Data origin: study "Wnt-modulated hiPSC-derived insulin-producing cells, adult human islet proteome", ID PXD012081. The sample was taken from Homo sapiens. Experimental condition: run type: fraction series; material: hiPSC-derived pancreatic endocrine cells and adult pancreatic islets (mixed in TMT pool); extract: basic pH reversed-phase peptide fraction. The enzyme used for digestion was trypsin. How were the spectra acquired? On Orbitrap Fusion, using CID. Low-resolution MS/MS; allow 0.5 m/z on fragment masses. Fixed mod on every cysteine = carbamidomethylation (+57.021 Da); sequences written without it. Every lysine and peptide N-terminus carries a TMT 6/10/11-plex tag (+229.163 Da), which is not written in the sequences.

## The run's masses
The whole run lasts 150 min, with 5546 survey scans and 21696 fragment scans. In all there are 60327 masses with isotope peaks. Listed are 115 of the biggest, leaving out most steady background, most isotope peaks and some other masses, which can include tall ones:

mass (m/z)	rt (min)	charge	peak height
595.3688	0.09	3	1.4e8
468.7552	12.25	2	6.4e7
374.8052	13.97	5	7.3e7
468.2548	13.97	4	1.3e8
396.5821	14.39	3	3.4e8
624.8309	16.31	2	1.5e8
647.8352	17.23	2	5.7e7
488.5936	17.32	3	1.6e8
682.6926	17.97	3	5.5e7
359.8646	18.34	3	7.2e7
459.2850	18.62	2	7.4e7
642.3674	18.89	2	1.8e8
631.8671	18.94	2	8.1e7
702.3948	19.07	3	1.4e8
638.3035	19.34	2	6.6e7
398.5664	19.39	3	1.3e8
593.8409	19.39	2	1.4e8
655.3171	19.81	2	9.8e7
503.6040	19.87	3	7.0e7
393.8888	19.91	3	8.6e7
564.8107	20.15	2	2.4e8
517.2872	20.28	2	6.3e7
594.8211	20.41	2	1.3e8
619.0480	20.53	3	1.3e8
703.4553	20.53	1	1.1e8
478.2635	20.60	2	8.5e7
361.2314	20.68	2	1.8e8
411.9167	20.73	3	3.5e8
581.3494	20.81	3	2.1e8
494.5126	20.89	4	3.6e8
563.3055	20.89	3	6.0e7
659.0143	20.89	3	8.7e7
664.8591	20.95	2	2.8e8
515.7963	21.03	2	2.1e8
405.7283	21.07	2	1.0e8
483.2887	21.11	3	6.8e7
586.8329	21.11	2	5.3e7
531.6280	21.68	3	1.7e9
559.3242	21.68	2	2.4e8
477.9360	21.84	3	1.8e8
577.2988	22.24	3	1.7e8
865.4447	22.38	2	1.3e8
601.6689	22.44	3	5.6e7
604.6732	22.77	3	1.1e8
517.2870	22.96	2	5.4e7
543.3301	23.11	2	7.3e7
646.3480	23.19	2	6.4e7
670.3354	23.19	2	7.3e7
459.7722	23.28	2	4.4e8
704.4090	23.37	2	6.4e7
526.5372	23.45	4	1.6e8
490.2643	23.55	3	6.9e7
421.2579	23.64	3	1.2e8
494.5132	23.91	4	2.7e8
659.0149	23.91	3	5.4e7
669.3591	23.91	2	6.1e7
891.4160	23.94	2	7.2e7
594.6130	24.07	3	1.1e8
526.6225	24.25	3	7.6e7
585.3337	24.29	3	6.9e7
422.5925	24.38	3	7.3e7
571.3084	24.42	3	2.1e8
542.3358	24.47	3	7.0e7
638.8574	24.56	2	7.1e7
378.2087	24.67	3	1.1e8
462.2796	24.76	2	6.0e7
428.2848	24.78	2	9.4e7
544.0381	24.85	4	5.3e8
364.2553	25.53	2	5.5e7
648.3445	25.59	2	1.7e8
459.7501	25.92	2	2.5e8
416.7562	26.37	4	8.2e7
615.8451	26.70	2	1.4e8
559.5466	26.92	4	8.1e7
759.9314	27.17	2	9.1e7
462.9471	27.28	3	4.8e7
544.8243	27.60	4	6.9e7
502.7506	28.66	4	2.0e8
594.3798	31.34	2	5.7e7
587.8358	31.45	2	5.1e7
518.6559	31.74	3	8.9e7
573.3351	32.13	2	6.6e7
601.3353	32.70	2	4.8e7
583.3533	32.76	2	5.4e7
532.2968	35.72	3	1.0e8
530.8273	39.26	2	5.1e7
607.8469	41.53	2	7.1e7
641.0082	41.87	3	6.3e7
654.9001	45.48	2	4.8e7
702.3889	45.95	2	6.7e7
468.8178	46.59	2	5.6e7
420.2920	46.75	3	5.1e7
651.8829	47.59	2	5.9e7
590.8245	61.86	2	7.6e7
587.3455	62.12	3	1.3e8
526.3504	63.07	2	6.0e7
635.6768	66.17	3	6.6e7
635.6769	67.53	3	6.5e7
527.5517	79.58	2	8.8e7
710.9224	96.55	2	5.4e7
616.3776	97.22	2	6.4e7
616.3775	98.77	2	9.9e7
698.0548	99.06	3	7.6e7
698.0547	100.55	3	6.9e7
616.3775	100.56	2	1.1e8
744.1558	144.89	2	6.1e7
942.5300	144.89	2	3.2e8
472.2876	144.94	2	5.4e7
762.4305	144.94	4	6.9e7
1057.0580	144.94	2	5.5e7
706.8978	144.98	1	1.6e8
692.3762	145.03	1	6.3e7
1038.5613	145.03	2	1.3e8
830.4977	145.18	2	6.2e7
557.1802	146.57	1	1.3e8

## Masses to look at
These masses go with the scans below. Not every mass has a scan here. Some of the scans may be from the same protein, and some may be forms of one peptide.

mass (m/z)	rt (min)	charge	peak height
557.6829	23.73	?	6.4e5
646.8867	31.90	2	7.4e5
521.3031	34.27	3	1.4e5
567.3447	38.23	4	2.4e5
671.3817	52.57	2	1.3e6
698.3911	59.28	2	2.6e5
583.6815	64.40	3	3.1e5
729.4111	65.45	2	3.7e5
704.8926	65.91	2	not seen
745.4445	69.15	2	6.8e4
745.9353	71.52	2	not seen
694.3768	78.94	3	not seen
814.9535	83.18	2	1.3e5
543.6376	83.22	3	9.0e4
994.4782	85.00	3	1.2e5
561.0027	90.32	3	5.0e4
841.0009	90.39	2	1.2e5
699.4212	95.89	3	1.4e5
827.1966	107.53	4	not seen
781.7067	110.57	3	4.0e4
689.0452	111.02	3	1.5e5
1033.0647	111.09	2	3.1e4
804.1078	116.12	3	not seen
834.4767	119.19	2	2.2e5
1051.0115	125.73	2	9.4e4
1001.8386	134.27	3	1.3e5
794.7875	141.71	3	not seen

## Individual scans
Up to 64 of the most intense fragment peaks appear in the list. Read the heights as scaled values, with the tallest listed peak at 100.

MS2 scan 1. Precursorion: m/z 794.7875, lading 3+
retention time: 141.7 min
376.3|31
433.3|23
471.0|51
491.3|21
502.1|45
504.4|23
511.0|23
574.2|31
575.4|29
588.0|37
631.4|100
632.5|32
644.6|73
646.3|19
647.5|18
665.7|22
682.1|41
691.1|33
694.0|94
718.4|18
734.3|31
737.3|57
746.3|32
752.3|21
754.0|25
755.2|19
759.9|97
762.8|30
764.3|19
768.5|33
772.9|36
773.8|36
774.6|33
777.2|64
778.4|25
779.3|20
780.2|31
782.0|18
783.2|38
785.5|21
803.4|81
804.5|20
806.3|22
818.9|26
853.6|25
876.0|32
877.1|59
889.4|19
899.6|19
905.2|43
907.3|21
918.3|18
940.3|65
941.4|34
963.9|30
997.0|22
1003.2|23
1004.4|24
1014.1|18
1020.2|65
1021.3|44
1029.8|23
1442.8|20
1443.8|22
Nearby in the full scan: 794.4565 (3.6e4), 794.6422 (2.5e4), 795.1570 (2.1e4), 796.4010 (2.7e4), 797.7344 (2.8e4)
Ion assignments: y1 +K = 376.3; y3 +PT = 574.2; y4 +G = 631.4; y5 +N(deam) = 746.3; y6 +G = 803.4; y7 +H = 940.3; y11++ = 682.1; y16++ = 963.9; y17++ +L = 1020.2; b4 = 691.1; b5 +D = 806.3; b6 +T = 907.3; b10++ = 665.7; b11 +I = 1442.8; b13++ +HG = 818.9; b15++ +N(deam)G = 905.2; b17++ +PT = 1004.4; b6-H2O = 889.4; a5 = 778.4; y4 iso1 = 632.5; y6 iso1 = 804.5; y7 iso1 = 941.4; b11 iso1 = 1443.8
Leading candidate: NLAYDTLPVLIHGN(deam)GPTK
How sure: 95%

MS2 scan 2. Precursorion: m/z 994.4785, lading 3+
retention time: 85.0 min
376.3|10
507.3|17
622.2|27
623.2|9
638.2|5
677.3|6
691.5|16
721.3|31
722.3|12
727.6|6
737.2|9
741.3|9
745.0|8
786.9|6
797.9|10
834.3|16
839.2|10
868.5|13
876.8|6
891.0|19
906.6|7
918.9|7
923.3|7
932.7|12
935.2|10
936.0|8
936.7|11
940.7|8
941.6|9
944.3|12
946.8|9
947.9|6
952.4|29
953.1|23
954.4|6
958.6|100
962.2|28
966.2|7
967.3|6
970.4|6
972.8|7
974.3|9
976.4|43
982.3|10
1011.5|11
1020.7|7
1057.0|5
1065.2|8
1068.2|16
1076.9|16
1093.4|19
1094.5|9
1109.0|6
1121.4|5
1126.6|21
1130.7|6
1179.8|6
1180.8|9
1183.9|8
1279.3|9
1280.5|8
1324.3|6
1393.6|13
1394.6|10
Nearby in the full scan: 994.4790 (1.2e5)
Ion assignments: none
Leading candidate: no reliable match

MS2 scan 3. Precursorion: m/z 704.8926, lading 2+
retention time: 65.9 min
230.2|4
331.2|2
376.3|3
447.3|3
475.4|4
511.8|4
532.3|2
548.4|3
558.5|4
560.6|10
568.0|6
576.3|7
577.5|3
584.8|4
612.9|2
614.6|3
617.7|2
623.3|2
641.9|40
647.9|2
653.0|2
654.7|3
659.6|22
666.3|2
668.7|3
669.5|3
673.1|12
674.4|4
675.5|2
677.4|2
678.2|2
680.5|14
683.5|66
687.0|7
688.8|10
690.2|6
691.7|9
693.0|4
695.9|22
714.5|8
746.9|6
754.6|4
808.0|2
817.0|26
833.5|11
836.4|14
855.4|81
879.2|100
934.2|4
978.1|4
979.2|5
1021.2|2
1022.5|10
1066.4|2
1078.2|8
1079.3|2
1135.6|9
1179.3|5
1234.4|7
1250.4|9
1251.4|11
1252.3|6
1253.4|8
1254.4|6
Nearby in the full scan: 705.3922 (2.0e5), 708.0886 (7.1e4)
Ion assignments: y6 = 833.5; b1 +T = 331.2; b3 +GS = 475.4; b4 +T = 576.3; b5 +P = 673.1; b6 +Y = 836.4; b7 +W = 1022.5; b8 +I = 1135.6; b4-H2O = 558.5; a3 = 447.3; a4 = 548.4; p-H2O++ = 695.9; b4 iso1 = 577.5
Leading candidate: TGSTPYWIVR
How sure: 90%

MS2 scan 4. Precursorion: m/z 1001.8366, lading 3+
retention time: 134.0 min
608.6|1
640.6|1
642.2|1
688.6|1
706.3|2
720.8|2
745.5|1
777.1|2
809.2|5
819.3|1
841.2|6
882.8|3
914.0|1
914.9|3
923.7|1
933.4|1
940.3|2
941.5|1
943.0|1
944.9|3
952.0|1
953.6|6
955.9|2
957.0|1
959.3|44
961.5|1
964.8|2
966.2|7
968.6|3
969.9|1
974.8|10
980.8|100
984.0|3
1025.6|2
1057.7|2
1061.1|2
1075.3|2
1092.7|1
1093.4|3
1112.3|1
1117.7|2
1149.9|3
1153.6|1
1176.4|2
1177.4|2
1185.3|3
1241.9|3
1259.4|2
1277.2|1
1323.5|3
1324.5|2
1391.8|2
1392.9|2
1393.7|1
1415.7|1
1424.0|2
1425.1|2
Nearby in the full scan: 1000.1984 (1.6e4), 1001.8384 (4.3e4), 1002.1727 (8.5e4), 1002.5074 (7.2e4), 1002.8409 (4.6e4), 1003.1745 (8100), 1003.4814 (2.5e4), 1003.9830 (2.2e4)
Ion assignments: b9++ = 777.1; b10++ +Q = 841.2; b12++ +FT = 964.8; b15++ +ANA = 1093.4; b16++ +L = 1149.9; b17++ +A = 1185.3; b18++ +L = 1241.9
Leading candidate: EGM(ox)TKEECLQFTANALALAM(ox)ER
How sure: 90%

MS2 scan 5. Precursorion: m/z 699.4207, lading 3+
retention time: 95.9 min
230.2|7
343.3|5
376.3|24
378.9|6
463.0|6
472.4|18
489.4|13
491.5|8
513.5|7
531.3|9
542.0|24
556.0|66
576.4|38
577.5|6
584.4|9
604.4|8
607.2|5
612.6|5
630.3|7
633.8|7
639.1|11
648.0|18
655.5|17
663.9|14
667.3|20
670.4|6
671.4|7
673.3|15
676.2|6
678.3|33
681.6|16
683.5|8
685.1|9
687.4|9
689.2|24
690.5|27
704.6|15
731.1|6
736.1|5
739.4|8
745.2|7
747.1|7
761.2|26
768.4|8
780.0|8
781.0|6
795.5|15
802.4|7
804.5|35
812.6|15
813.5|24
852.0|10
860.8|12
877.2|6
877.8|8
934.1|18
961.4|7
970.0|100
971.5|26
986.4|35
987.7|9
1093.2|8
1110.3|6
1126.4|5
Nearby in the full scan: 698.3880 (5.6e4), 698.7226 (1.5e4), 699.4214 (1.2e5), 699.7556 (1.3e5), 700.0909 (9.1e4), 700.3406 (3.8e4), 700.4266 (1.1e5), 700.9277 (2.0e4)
Ion assignments: y1 +K = 376.3; y2 +I = 489.4; y3 +S = 576.4; y14++ = 877.8; b1 +L = 343.3; b2 +E = 472.4; b4++ +QR = 378.9; b6++ +PA = 463.0; b7++ +G = 491.5; b8++ +E = 556.0; b9++ +P = 604.4; b10++ +S = 648.0; b11++ +L = 704.6; b12++ +L = 761.2; b13++ +S = 804.5; b4-NH3 = 739.4; b13-H2O++ = 795.5; b14-H2O++ = 852.0; y3 iso1 = 577.5
Leading candidate: LEQRPAGEPSLLSIK
How sure: 99%

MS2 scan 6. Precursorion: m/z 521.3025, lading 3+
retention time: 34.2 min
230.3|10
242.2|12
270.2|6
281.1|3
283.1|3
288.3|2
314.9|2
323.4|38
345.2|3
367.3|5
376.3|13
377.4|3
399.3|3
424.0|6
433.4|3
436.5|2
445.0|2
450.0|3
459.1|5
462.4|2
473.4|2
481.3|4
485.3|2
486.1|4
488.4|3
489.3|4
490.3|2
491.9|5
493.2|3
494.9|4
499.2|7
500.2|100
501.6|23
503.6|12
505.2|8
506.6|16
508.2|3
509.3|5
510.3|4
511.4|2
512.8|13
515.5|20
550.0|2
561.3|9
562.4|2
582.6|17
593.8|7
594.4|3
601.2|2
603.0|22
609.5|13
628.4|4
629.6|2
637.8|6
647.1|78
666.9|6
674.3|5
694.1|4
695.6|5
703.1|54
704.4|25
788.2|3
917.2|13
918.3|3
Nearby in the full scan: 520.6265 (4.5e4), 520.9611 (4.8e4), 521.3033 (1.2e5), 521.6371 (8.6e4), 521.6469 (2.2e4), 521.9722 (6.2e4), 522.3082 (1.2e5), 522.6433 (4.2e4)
Ion assignments: y1 +K = 376.3; y3++ +LR = 323.4; y6++ +LNE = 501.6; y8++ +SE = 609.5; b1 +D = 345.2; b3 +SE = 561.3; b4 +L = 674.3; b5 +N = 788.2; b6 +E = 917.2; b8++ +LR = 593.8; b7-H2O++ = 506.6; y1 iso1 = 377.4; b3 iso1 = 562.4; b6 iso1 = 918.3
Leading candidate: DSELNELRK
How sure: 95%

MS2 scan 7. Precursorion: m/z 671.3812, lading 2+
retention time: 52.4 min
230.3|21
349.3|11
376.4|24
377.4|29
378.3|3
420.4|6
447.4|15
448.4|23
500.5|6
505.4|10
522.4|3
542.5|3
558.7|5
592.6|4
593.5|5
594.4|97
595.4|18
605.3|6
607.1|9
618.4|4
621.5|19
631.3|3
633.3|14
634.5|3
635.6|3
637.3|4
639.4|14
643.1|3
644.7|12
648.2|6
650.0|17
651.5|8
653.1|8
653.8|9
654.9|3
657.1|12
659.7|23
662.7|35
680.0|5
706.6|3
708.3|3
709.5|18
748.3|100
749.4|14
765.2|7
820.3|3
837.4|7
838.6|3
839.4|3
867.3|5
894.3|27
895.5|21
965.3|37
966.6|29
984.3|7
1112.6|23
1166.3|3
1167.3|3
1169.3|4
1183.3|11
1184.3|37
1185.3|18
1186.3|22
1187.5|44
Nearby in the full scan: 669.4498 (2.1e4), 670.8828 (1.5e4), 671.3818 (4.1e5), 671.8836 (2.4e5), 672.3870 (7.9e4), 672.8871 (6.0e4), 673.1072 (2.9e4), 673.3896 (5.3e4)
Ion assignments: y1 +K = 376.4; y2 +A = 447.4; y3 +F = 594.4; y4 +D = 709.5; y7 +AGQ = 965.3; b1 +F = 377.4; b2 +A = 448.4; b3 +G = 505.4; b4 +Q = 633.3; b5 +D = 748.3; b7 +FA = 966.6; a1 = 349.3; a2 = 420.4; a4 = 605.3; p-H2O++ = 662.7; b1 iso1 = 378.3; y3 iso1 = 595.4; b4 iso1 = 634.5; b5 iso1 = 749.4
Leading candidate: FAGQDFAK
How sure: 99%

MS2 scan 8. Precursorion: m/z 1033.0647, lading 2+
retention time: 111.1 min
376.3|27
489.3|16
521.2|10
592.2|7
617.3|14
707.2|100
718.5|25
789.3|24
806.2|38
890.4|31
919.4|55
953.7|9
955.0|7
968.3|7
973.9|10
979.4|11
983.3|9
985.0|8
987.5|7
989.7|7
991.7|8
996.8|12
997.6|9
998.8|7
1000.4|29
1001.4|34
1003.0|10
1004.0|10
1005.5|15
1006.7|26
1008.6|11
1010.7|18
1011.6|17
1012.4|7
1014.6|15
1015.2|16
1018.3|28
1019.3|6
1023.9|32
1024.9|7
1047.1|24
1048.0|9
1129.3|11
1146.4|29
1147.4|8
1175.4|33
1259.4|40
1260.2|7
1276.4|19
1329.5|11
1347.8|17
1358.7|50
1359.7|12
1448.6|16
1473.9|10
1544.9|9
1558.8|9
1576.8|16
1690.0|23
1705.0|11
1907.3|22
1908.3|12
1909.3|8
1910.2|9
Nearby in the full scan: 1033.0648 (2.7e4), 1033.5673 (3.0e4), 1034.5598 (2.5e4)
Ion assignments: y1 +K = 376.3; y2 +I = 489.3; y3 +Q = 617.3; y4 +T = 718.5; y5 +A = 789.3; y6 +T = 890.4; y7 +Q = 1018.3; y8 +Q = 1146.4; y9 +L = 1259.4; y10 +V = 1358.7; y11 +D = 1473.9; y12 +A = 1544.9; y13 +C = 1705.0; b2 +MC = 521.2; b3 +A = 592.2; b4 +D = 707.2; b5 +V = 806.2; b6 +L = 919.4; b7 +Q = 1047.1; b8 +Q = 1175.4; b9 +T = 1276.4; b10 +A = 1347.8; b11 +T = 1448.6; b12 +Q = 1576.8; y7-H2O = 1000.4; y7-NH3 = 1001.4; b10-H2O = 1329.5; p-H2O++ = 1023.9; b7 iso1 = 1048.0; y8 iso1 = 1147.4; y9 iso1 = 1260.2; y10 iso1 = 1359.7
Leading candidate: MCADVLQQTATQIK
How sure: 99%

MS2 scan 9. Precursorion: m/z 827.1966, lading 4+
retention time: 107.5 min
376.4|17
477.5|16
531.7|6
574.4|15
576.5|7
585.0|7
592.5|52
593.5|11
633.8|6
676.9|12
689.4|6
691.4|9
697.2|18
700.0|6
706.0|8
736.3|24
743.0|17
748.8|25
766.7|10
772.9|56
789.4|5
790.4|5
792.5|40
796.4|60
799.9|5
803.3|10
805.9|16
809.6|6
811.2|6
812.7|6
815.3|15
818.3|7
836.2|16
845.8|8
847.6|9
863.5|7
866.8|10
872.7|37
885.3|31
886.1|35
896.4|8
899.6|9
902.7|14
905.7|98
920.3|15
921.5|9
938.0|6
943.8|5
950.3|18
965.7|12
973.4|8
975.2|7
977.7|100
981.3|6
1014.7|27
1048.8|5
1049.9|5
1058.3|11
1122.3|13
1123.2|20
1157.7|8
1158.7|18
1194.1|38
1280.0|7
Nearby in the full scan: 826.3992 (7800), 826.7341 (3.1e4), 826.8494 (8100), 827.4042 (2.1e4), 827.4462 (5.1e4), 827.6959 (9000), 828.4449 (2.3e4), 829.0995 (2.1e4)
Ion assignments: y1 +K = 376.4; y2 +T = 477.5; y3 +D = 592.5; y4 +V = 691.4; y6 +DG = 863.5; b9++ = 736.3; b10++ +L = 792.5; b11++ +S = 836.2; b13++ +VE = 950.3; b14++ +E = 1014.7; b15++ +S = 1058.3; b18++ +EAA = 1194.1; b20++ +GD = 1280.0; y3-H2O = 574.4; y7-H2O = 902.7; y14-H2O++ = 809.6; y3 iso1 = 593.5
Leading candidate: LVPSQEETKLSVEESEAAGDGVDTK
How sure: 99%

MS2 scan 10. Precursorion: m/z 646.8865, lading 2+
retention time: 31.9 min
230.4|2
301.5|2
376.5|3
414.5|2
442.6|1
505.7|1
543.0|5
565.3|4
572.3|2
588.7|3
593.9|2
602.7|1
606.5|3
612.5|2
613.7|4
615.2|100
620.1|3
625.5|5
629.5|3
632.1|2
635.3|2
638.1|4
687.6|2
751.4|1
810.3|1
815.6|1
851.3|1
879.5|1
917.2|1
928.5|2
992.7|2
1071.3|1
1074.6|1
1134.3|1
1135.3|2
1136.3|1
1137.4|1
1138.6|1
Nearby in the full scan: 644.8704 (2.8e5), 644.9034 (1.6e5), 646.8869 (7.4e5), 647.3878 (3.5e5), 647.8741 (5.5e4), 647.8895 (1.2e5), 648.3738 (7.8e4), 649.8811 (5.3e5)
Ion assignments: y1 +K = 376.5; y3 +VM = 606.5; b1 +A = 301.5; p-H2O++ = 638.1
Leading candidate: AEGTVVMK
How sure: 60%
Close rivals: ALQVM(ox)EK, probability 20%
Different peptides fit this precursor.

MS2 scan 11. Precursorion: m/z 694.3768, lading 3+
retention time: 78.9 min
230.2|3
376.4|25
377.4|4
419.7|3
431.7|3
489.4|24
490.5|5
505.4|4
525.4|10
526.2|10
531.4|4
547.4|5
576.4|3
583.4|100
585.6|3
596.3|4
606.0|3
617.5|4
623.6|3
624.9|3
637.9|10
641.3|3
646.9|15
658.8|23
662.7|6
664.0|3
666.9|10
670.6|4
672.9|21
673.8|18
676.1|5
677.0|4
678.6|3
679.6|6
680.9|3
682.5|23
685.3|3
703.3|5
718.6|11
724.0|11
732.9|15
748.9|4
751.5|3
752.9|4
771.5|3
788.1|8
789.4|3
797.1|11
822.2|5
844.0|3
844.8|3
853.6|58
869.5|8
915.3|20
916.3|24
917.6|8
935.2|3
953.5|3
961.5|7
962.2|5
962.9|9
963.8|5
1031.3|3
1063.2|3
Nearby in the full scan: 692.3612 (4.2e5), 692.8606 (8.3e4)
Compared with scan 8, the neutral mass is about 15.99 Da heavier. Shared peaks include scan 8's y1, y2, y3 and y4.
Ion assignments: y1 +K = 376.4; y2 +I = 489.4; y3 +Q = 617.5; y4 +T = 718.6; b9++ = 646.9; b10++ +A = 682.5; b11++ +T = 732.9; b12++ +Q = 797.1; b6-H2O = 917.6; b9-H2O++ = 637.9; b11-H2O++ = 724.0; b12-H2O++ = 788.1; y2 iso1 = 490.5
Leading candidate: M(ox)CADVLQQTATQIK
How sure: 90%

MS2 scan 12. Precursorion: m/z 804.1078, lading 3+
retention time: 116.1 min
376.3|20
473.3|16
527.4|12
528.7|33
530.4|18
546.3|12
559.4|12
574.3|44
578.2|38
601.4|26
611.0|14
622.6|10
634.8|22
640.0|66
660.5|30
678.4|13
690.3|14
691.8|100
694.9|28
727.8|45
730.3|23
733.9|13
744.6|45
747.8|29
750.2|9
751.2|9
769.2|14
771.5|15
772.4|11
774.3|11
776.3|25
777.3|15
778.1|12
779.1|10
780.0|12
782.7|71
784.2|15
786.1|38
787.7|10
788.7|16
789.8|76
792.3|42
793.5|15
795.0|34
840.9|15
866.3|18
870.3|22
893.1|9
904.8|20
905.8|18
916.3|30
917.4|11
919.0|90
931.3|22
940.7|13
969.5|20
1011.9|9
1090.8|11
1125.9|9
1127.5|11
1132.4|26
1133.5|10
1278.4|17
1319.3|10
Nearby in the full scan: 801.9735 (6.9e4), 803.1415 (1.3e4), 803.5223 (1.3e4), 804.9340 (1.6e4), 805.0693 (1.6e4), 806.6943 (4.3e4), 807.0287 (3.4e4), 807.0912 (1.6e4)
Ion assignments: y1 +K = 376.3; y2 +P = 473.3; y3 +G = 530.4; y4 +A = 601.4; y5 +E = 730.3; y6 +W = 916.3; y7++ +H = 527.4; y10 +PAG = 1278.4; y10++ = 640.0; y12++ +PI = 744.6; y15++ +PPG = 870.3; y16++ +P = 919.0; y17++ +W = 1011.9; b3 +SAW = 574.3; b9 = 1132.4; b13++ = 747.8; b14++ +W = 840.9; b17++ +EAG = 969.5; b5-H2O = 750.2; y6 iso1 = 917.4; b9 iso1 = 1133.5
Leading candidate: SAWPPPGPIPAGHWEAGPK
How sure: 99%

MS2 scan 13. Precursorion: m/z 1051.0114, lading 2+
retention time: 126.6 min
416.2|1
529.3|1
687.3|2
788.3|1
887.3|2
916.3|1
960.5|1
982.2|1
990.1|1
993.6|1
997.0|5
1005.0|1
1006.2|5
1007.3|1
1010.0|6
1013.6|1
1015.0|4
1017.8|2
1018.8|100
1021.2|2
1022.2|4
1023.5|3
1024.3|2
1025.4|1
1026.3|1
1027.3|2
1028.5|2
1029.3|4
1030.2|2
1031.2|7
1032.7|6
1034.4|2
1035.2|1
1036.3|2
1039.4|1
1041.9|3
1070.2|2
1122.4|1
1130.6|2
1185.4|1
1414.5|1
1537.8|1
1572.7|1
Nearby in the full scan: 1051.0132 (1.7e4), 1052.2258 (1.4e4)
Ion assignments: y8 = 1070.2; b8 = 1031.2; p-H2O++ = 1041.9
Leading candidate: GEISATQDVM(ox)MEEIFR
How sure: 45%
Close rivals: GEISATQDVMM(ox)EEIFR, probability 45%
Localization is not certain.

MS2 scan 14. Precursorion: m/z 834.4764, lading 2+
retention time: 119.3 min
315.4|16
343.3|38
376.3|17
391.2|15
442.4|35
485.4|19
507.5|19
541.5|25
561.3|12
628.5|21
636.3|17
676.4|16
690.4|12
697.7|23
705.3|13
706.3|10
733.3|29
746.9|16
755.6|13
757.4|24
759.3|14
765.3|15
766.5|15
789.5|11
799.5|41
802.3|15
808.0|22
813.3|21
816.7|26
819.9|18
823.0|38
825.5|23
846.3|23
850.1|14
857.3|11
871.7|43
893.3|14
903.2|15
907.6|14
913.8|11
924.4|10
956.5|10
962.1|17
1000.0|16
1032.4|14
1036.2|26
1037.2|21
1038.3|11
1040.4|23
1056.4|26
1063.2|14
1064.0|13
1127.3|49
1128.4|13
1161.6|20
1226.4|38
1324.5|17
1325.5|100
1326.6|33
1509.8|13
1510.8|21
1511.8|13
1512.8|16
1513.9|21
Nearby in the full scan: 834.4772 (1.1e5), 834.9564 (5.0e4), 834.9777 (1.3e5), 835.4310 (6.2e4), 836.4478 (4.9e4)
Ion assignments: y1 +K = 376.3; y2 +M = 507.5; y3 +E = 636.3; y4 +E = 765.3; y5 +Q = 893.3; y6 +F = 1040.4; y7 +S = 1127.3; y8 +V = 1226.4; y9 +V = 1325.5; b1 +I = 343.3; b2 +V = 442.4; b3 +V = 541.5; b4 +S = 628.5; b7 +FQE = 1032.4; b8 +E = 1161.6; b5-H2O = 757.4; a1 = 315.4; p-H2O++ = 825.5; y7 iso1 = 1128.4; y9 iso1 = 1326.6
Leading candidate: IVVSFQEEMK
How sure: 99%

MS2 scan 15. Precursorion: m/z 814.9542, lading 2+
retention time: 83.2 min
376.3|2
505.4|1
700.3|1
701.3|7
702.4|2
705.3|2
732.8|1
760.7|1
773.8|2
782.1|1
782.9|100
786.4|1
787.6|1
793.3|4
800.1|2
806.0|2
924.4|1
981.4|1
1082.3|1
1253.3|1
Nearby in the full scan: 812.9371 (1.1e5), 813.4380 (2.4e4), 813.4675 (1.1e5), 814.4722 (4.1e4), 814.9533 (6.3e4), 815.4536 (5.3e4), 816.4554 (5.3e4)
Ion assignments: y4 = 705.3; b6 = 924.4; p-H2O++ = 806.0
Leading candidate: GM(ox)ITFESIEK
How sure: 90%

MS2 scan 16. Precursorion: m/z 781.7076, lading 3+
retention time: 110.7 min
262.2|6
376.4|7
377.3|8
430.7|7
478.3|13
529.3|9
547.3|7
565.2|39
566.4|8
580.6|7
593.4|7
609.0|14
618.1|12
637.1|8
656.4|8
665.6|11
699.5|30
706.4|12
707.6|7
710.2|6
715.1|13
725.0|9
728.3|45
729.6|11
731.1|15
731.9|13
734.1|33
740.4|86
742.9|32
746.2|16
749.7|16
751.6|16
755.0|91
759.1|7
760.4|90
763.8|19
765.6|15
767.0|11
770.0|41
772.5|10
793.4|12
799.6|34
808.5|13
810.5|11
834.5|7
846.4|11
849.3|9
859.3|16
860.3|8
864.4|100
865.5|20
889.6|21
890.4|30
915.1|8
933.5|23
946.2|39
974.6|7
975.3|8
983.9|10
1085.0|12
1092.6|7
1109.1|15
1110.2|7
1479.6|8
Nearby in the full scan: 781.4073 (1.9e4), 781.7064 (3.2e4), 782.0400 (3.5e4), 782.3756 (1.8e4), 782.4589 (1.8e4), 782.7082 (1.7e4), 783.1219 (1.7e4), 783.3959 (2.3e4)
Ion assignments: y2 +SR = 262.2; y3 +D = 377.3; y4 +T = 478.3; y6 +YS = 728.3; y7 +M = 859.3; y8 +S = 946.2; y9 +Y = 1109.1; y13 = 1479.6; y13++ = 740.4; b3 +LSY = 593.4; b4 +L = 706.4; b5 +S = 793.4; b6 +A = 864.4; b10++ = 618.1; b11++ +Y = 699.5; b12++ +S = 742.9; b13++ +M = 808.5; b14++ +Y = 890.4; b16++ +ST = 983.9; b18++ +DS = 1085.0; y6-H2O = 710.2; b6-H2O = 846.4; b10-H2O++ = 609.0; b12-H2O++ = 734.1; b13-H2O++ = 799.6; y5 or a3 = 565.2; b15++ or a7 = 933.5; y7 iso1 = 860.3; b6 iso1 = 865.5; y9 iso1 = 1110.2
Leading candidate: LSYLSAPGSEYSMYSTDSR
How sure: 99%

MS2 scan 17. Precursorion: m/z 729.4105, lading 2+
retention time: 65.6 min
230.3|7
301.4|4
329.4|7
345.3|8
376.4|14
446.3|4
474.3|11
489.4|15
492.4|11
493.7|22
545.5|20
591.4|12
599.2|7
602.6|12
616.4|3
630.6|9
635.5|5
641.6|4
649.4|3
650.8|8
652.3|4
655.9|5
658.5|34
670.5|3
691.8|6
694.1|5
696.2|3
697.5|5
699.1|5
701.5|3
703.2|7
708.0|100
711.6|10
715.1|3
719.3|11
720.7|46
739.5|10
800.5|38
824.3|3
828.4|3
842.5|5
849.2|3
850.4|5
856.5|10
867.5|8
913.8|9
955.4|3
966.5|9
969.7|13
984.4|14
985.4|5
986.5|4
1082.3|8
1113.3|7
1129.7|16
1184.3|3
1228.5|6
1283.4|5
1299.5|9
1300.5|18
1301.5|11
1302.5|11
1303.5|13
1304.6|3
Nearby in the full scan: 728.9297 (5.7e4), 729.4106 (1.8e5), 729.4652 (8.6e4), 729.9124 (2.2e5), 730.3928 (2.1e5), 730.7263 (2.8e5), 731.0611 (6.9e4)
Ion assignments: y5 = 616.4; y7 +PS = 800.5; y8 +L = 913.8; b1 +D = 345.3; b2 +E = 474.3; b3 +A = 545.5; b4 +L = 658.5; b6 +PS = 842.5; a2 = 446.3; a4 = 630.6; p-H2O++ = 720.7
Leading candidate: DEALPSLTQVR
How sure: 99%

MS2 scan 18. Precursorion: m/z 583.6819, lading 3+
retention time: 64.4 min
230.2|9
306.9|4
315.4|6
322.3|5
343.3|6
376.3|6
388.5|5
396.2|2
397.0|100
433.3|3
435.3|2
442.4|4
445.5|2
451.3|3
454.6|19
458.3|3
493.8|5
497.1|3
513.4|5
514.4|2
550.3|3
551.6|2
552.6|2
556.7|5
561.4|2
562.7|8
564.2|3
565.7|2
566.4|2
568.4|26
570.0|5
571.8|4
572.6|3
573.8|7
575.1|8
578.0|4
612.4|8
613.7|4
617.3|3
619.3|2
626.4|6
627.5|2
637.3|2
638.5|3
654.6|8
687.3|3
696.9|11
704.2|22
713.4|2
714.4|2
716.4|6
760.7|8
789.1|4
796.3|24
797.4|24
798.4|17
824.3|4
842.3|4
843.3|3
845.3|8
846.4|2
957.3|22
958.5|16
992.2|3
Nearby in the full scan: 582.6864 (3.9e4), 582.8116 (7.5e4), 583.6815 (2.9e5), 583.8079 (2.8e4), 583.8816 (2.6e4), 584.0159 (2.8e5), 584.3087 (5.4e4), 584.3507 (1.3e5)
Ion assignments: y1 +K = 376.3; y4++ +YPR = 397.0; y5++ +D = 454.6; y7++ +SE = 562.7; y10++ +VAI = 704.2; b1 +I = 343.3; b2 +V = 442.4; b3 +A = 513.4; b4 +I = 626.4; b5 +S = 713.4; b7 +ED = 957.3; b10++ +YPR = 687.3; y3-NH3 = 612.4; b4 iso1 = 627.5; b7 iso1 = 958.5
Leading candidate: IVAISEDYPRK
How sure: 99%

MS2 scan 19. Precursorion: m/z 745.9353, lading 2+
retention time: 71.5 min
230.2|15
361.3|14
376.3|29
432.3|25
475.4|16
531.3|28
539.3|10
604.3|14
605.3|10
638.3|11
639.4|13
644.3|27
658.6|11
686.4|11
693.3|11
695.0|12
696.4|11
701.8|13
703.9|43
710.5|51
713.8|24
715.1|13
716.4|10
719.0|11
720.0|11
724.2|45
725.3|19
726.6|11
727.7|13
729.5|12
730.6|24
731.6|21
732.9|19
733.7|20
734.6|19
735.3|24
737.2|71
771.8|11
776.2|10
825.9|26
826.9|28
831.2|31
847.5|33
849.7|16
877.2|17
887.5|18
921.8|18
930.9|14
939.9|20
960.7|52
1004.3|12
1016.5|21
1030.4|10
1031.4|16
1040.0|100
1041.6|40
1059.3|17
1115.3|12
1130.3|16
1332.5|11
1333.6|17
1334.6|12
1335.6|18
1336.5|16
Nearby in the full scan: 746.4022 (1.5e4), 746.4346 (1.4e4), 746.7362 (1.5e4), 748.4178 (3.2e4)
Ion assignments: y1 +K = 376.3; y2 +V = 475.4; y3 +Q(deam) = 604.3; y5 +NE = 847.5; y6 +L = 960.7; b1 +M = 361.3; b2 +A = 432.3; b3 +V = 531.3; b4 +L = 644.3; b6 +NE = 887.5; b7 +Q(deam) = 1016.5; y4-NH3 = 716.4; p-H2O++ = 737.2
Leading candidate: MAVLNEQ(deam)VK
How sure: 99%

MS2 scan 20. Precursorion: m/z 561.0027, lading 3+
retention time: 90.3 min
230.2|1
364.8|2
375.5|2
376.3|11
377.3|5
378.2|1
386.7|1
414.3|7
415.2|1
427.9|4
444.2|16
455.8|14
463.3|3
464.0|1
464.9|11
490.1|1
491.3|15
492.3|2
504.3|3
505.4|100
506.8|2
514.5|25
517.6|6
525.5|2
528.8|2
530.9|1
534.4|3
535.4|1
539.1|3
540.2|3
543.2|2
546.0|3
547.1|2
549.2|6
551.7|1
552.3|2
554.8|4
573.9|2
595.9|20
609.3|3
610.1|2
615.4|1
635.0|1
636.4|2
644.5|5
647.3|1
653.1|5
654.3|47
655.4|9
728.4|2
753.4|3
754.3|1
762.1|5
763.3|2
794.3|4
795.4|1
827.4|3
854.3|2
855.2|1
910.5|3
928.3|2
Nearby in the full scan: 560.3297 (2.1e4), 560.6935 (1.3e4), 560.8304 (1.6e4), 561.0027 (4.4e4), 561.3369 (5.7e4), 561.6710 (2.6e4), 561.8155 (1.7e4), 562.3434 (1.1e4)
Ion assignments: y1 +K = 376.3; y2 +D = 491.3; y3 +Y = 654.3; y4 +V = 753.4; y5++ +T = 427.9; b5 = 728.4; b6 +V = 827.4; b6++ = 414.3; b7++ +T = 464.9; b8++ +V = 514.5; b9++ +Y = 595.9; b7-H2O++ = 455.8; b8-H2O++ = 505.4; y2 iso1 = 492.3; y3 iso1 = 655.4; y4 iso1 = 754.3
Leading candidate: AVSQIVTVYDK
How sure: 99%

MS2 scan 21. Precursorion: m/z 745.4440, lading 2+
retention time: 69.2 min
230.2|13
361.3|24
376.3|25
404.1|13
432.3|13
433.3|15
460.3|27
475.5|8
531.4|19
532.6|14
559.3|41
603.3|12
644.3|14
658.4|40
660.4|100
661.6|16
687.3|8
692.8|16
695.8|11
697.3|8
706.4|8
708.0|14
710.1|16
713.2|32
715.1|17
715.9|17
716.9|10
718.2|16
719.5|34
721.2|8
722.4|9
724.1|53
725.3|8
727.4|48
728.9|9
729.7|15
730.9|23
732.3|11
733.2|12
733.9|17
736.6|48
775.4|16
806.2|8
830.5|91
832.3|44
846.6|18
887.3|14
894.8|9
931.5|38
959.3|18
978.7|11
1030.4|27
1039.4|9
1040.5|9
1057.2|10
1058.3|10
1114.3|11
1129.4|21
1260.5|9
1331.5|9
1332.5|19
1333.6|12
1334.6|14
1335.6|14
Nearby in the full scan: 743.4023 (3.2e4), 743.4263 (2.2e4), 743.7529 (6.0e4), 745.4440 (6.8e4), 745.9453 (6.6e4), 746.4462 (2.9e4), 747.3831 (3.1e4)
Relative to scan 19, the neutral mass is about 0.98 Da lighter. Recurring here: that scan's b1, b2, b3, b4, y1 and y2.
Ion assignments: y1 +K = 376.3; y2 +V = 475.5; y3 +Q = 603.3; y4 +E = 732.3; y5 +N = 846.6; b1 +M = 361.3; b2 +A = 432.3; b3 +V = 531.4; b4 +L = 644.3; a2 = 404.1; p-H2O++ = 736.6
Leading candidate: MAVLNEQVK
How sure: 99%

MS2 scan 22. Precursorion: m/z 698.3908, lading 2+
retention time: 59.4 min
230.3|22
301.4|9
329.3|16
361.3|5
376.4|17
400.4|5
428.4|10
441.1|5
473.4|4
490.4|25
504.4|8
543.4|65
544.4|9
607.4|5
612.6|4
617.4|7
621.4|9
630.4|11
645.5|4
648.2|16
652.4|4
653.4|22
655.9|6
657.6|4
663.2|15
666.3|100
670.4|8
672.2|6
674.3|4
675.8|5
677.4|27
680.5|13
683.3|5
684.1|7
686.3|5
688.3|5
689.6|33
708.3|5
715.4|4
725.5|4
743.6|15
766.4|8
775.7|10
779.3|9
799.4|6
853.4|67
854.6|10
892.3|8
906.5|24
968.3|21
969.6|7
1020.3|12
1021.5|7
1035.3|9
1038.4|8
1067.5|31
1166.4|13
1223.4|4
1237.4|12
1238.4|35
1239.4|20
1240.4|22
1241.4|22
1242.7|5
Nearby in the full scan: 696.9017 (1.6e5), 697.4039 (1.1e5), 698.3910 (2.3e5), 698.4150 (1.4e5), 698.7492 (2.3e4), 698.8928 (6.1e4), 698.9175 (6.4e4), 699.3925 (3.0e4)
Ion assignments: y1 +K = 376.4; y2 +Q = 504.4; y3 +L = 617.4; y5 +SA = 775.7; y6 +M = 906.5; b1 +M = 361.3; b2 +E = 490.4; b3 +M = 621.4; b4 +S = 708.3; b5 +A = 779.3; b6 +L = 892.3; p-H2O++ = 689.6
Leading candidate: MEMSALQK
How sure: 99%

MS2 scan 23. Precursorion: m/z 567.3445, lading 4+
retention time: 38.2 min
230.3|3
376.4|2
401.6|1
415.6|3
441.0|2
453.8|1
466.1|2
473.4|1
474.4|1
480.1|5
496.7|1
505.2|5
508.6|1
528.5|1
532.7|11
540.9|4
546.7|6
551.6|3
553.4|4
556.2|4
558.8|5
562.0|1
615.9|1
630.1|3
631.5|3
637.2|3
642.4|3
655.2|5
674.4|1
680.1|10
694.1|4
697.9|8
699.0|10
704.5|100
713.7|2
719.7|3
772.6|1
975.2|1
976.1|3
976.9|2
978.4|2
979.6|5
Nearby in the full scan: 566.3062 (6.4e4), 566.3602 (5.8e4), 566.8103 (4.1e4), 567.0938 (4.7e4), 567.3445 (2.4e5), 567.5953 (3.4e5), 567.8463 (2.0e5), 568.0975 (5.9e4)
Ion assignments: y1 +K = 376.4; y7++ = 655.2; y8++ +E = 719.7; b7++ = 630.1; b8++ +Q = 694.1
Leading candidate: LKEEGNEQFKK
How sure: 90%

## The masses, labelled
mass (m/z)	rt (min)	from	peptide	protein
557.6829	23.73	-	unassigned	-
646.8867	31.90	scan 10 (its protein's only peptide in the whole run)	AEGTVVMK (uncertain)	GAS8, if the peptide is right (rests on one peptide)
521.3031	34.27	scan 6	DSELNELRK	NAV2
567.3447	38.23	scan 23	LKEEGNEQFKK	TTC1
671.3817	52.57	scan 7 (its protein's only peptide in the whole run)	FAGQDFAK	P2RX3 (rests on one peptide)
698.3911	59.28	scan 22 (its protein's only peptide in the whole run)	MEMSALQK	CHD1 (rests on one peptide)
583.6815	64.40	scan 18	IVAISEDYPRK	DSG2
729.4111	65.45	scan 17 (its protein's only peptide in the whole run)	DEALPSLTQVR	ERCC5 (rests on one peptide)
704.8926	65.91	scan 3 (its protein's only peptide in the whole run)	TGSTPYWIVR	CTSO (rests on one peptide)
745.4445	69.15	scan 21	MAVLNEQVK	NASP
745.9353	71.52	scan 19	MAVLNEQ(deam)VK	NASP
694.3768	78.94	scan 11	M(ox)CADVLQQTATQIK	MED24
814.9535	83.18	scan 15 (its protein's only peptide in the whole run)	GM(ox)ITFESIEK	PLGRKT (rests on one peptide)
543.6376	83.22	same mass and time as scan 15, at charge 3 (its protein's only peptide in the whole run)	GM(ox)ITFESIEK	PLGRKT (rests on one peptide)
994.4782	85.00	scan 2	unassigned	-
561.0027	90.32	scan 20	AVSQIVTVYDK	RNF20
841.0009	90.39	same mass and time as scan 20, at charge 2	AVSQIVTVYDK	RNF20
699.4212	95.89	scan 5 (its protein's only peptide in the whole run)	LEQRPAGEPSLLSIK	MAP3K4 (rests on one peptide)
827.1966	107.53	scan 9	LVPSQEETKLSVEESEAAGDGVDTK	NASP
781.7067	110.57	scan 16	LSYLSAPGSEYSMYSTDSR	TJP1
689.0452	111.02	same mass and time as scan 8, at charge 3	MCADVLQQTATQIK	MED24
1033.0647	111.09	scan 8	MCADVLQQTATQIK	MED24
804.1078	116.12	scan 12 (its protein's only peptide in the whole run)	SAWPPPGPIPAGHWEAGPK	SCAP (rests on one peptide)
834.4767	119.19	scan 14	IVVSFQEEMK	NAV2
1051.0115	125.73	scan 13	GEISATQDVM(ox)MEEIFR (site uncertain)	BLMH
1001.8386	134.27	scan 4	EGM(ox)TKEECLQFTANALALAM(ox)ER	PSMB6
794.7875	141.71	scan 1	NLAYDTLPVLIHGN(deam)GPTK	PLOD1

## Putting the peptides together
- Scans 6 and 14: 2 peptides of Neuron navigator 2 (NAV2, Q8IVL1). These scans cover residues 1746-1754 and 2019-2028 of its 2488 residues.
- Scans 9, 19 and 21: 2 peptides of Nuclear autoantigenic sperm protein (NASP, P49321). These scans cover residues 418-442 and 618-626 of its 788 residues.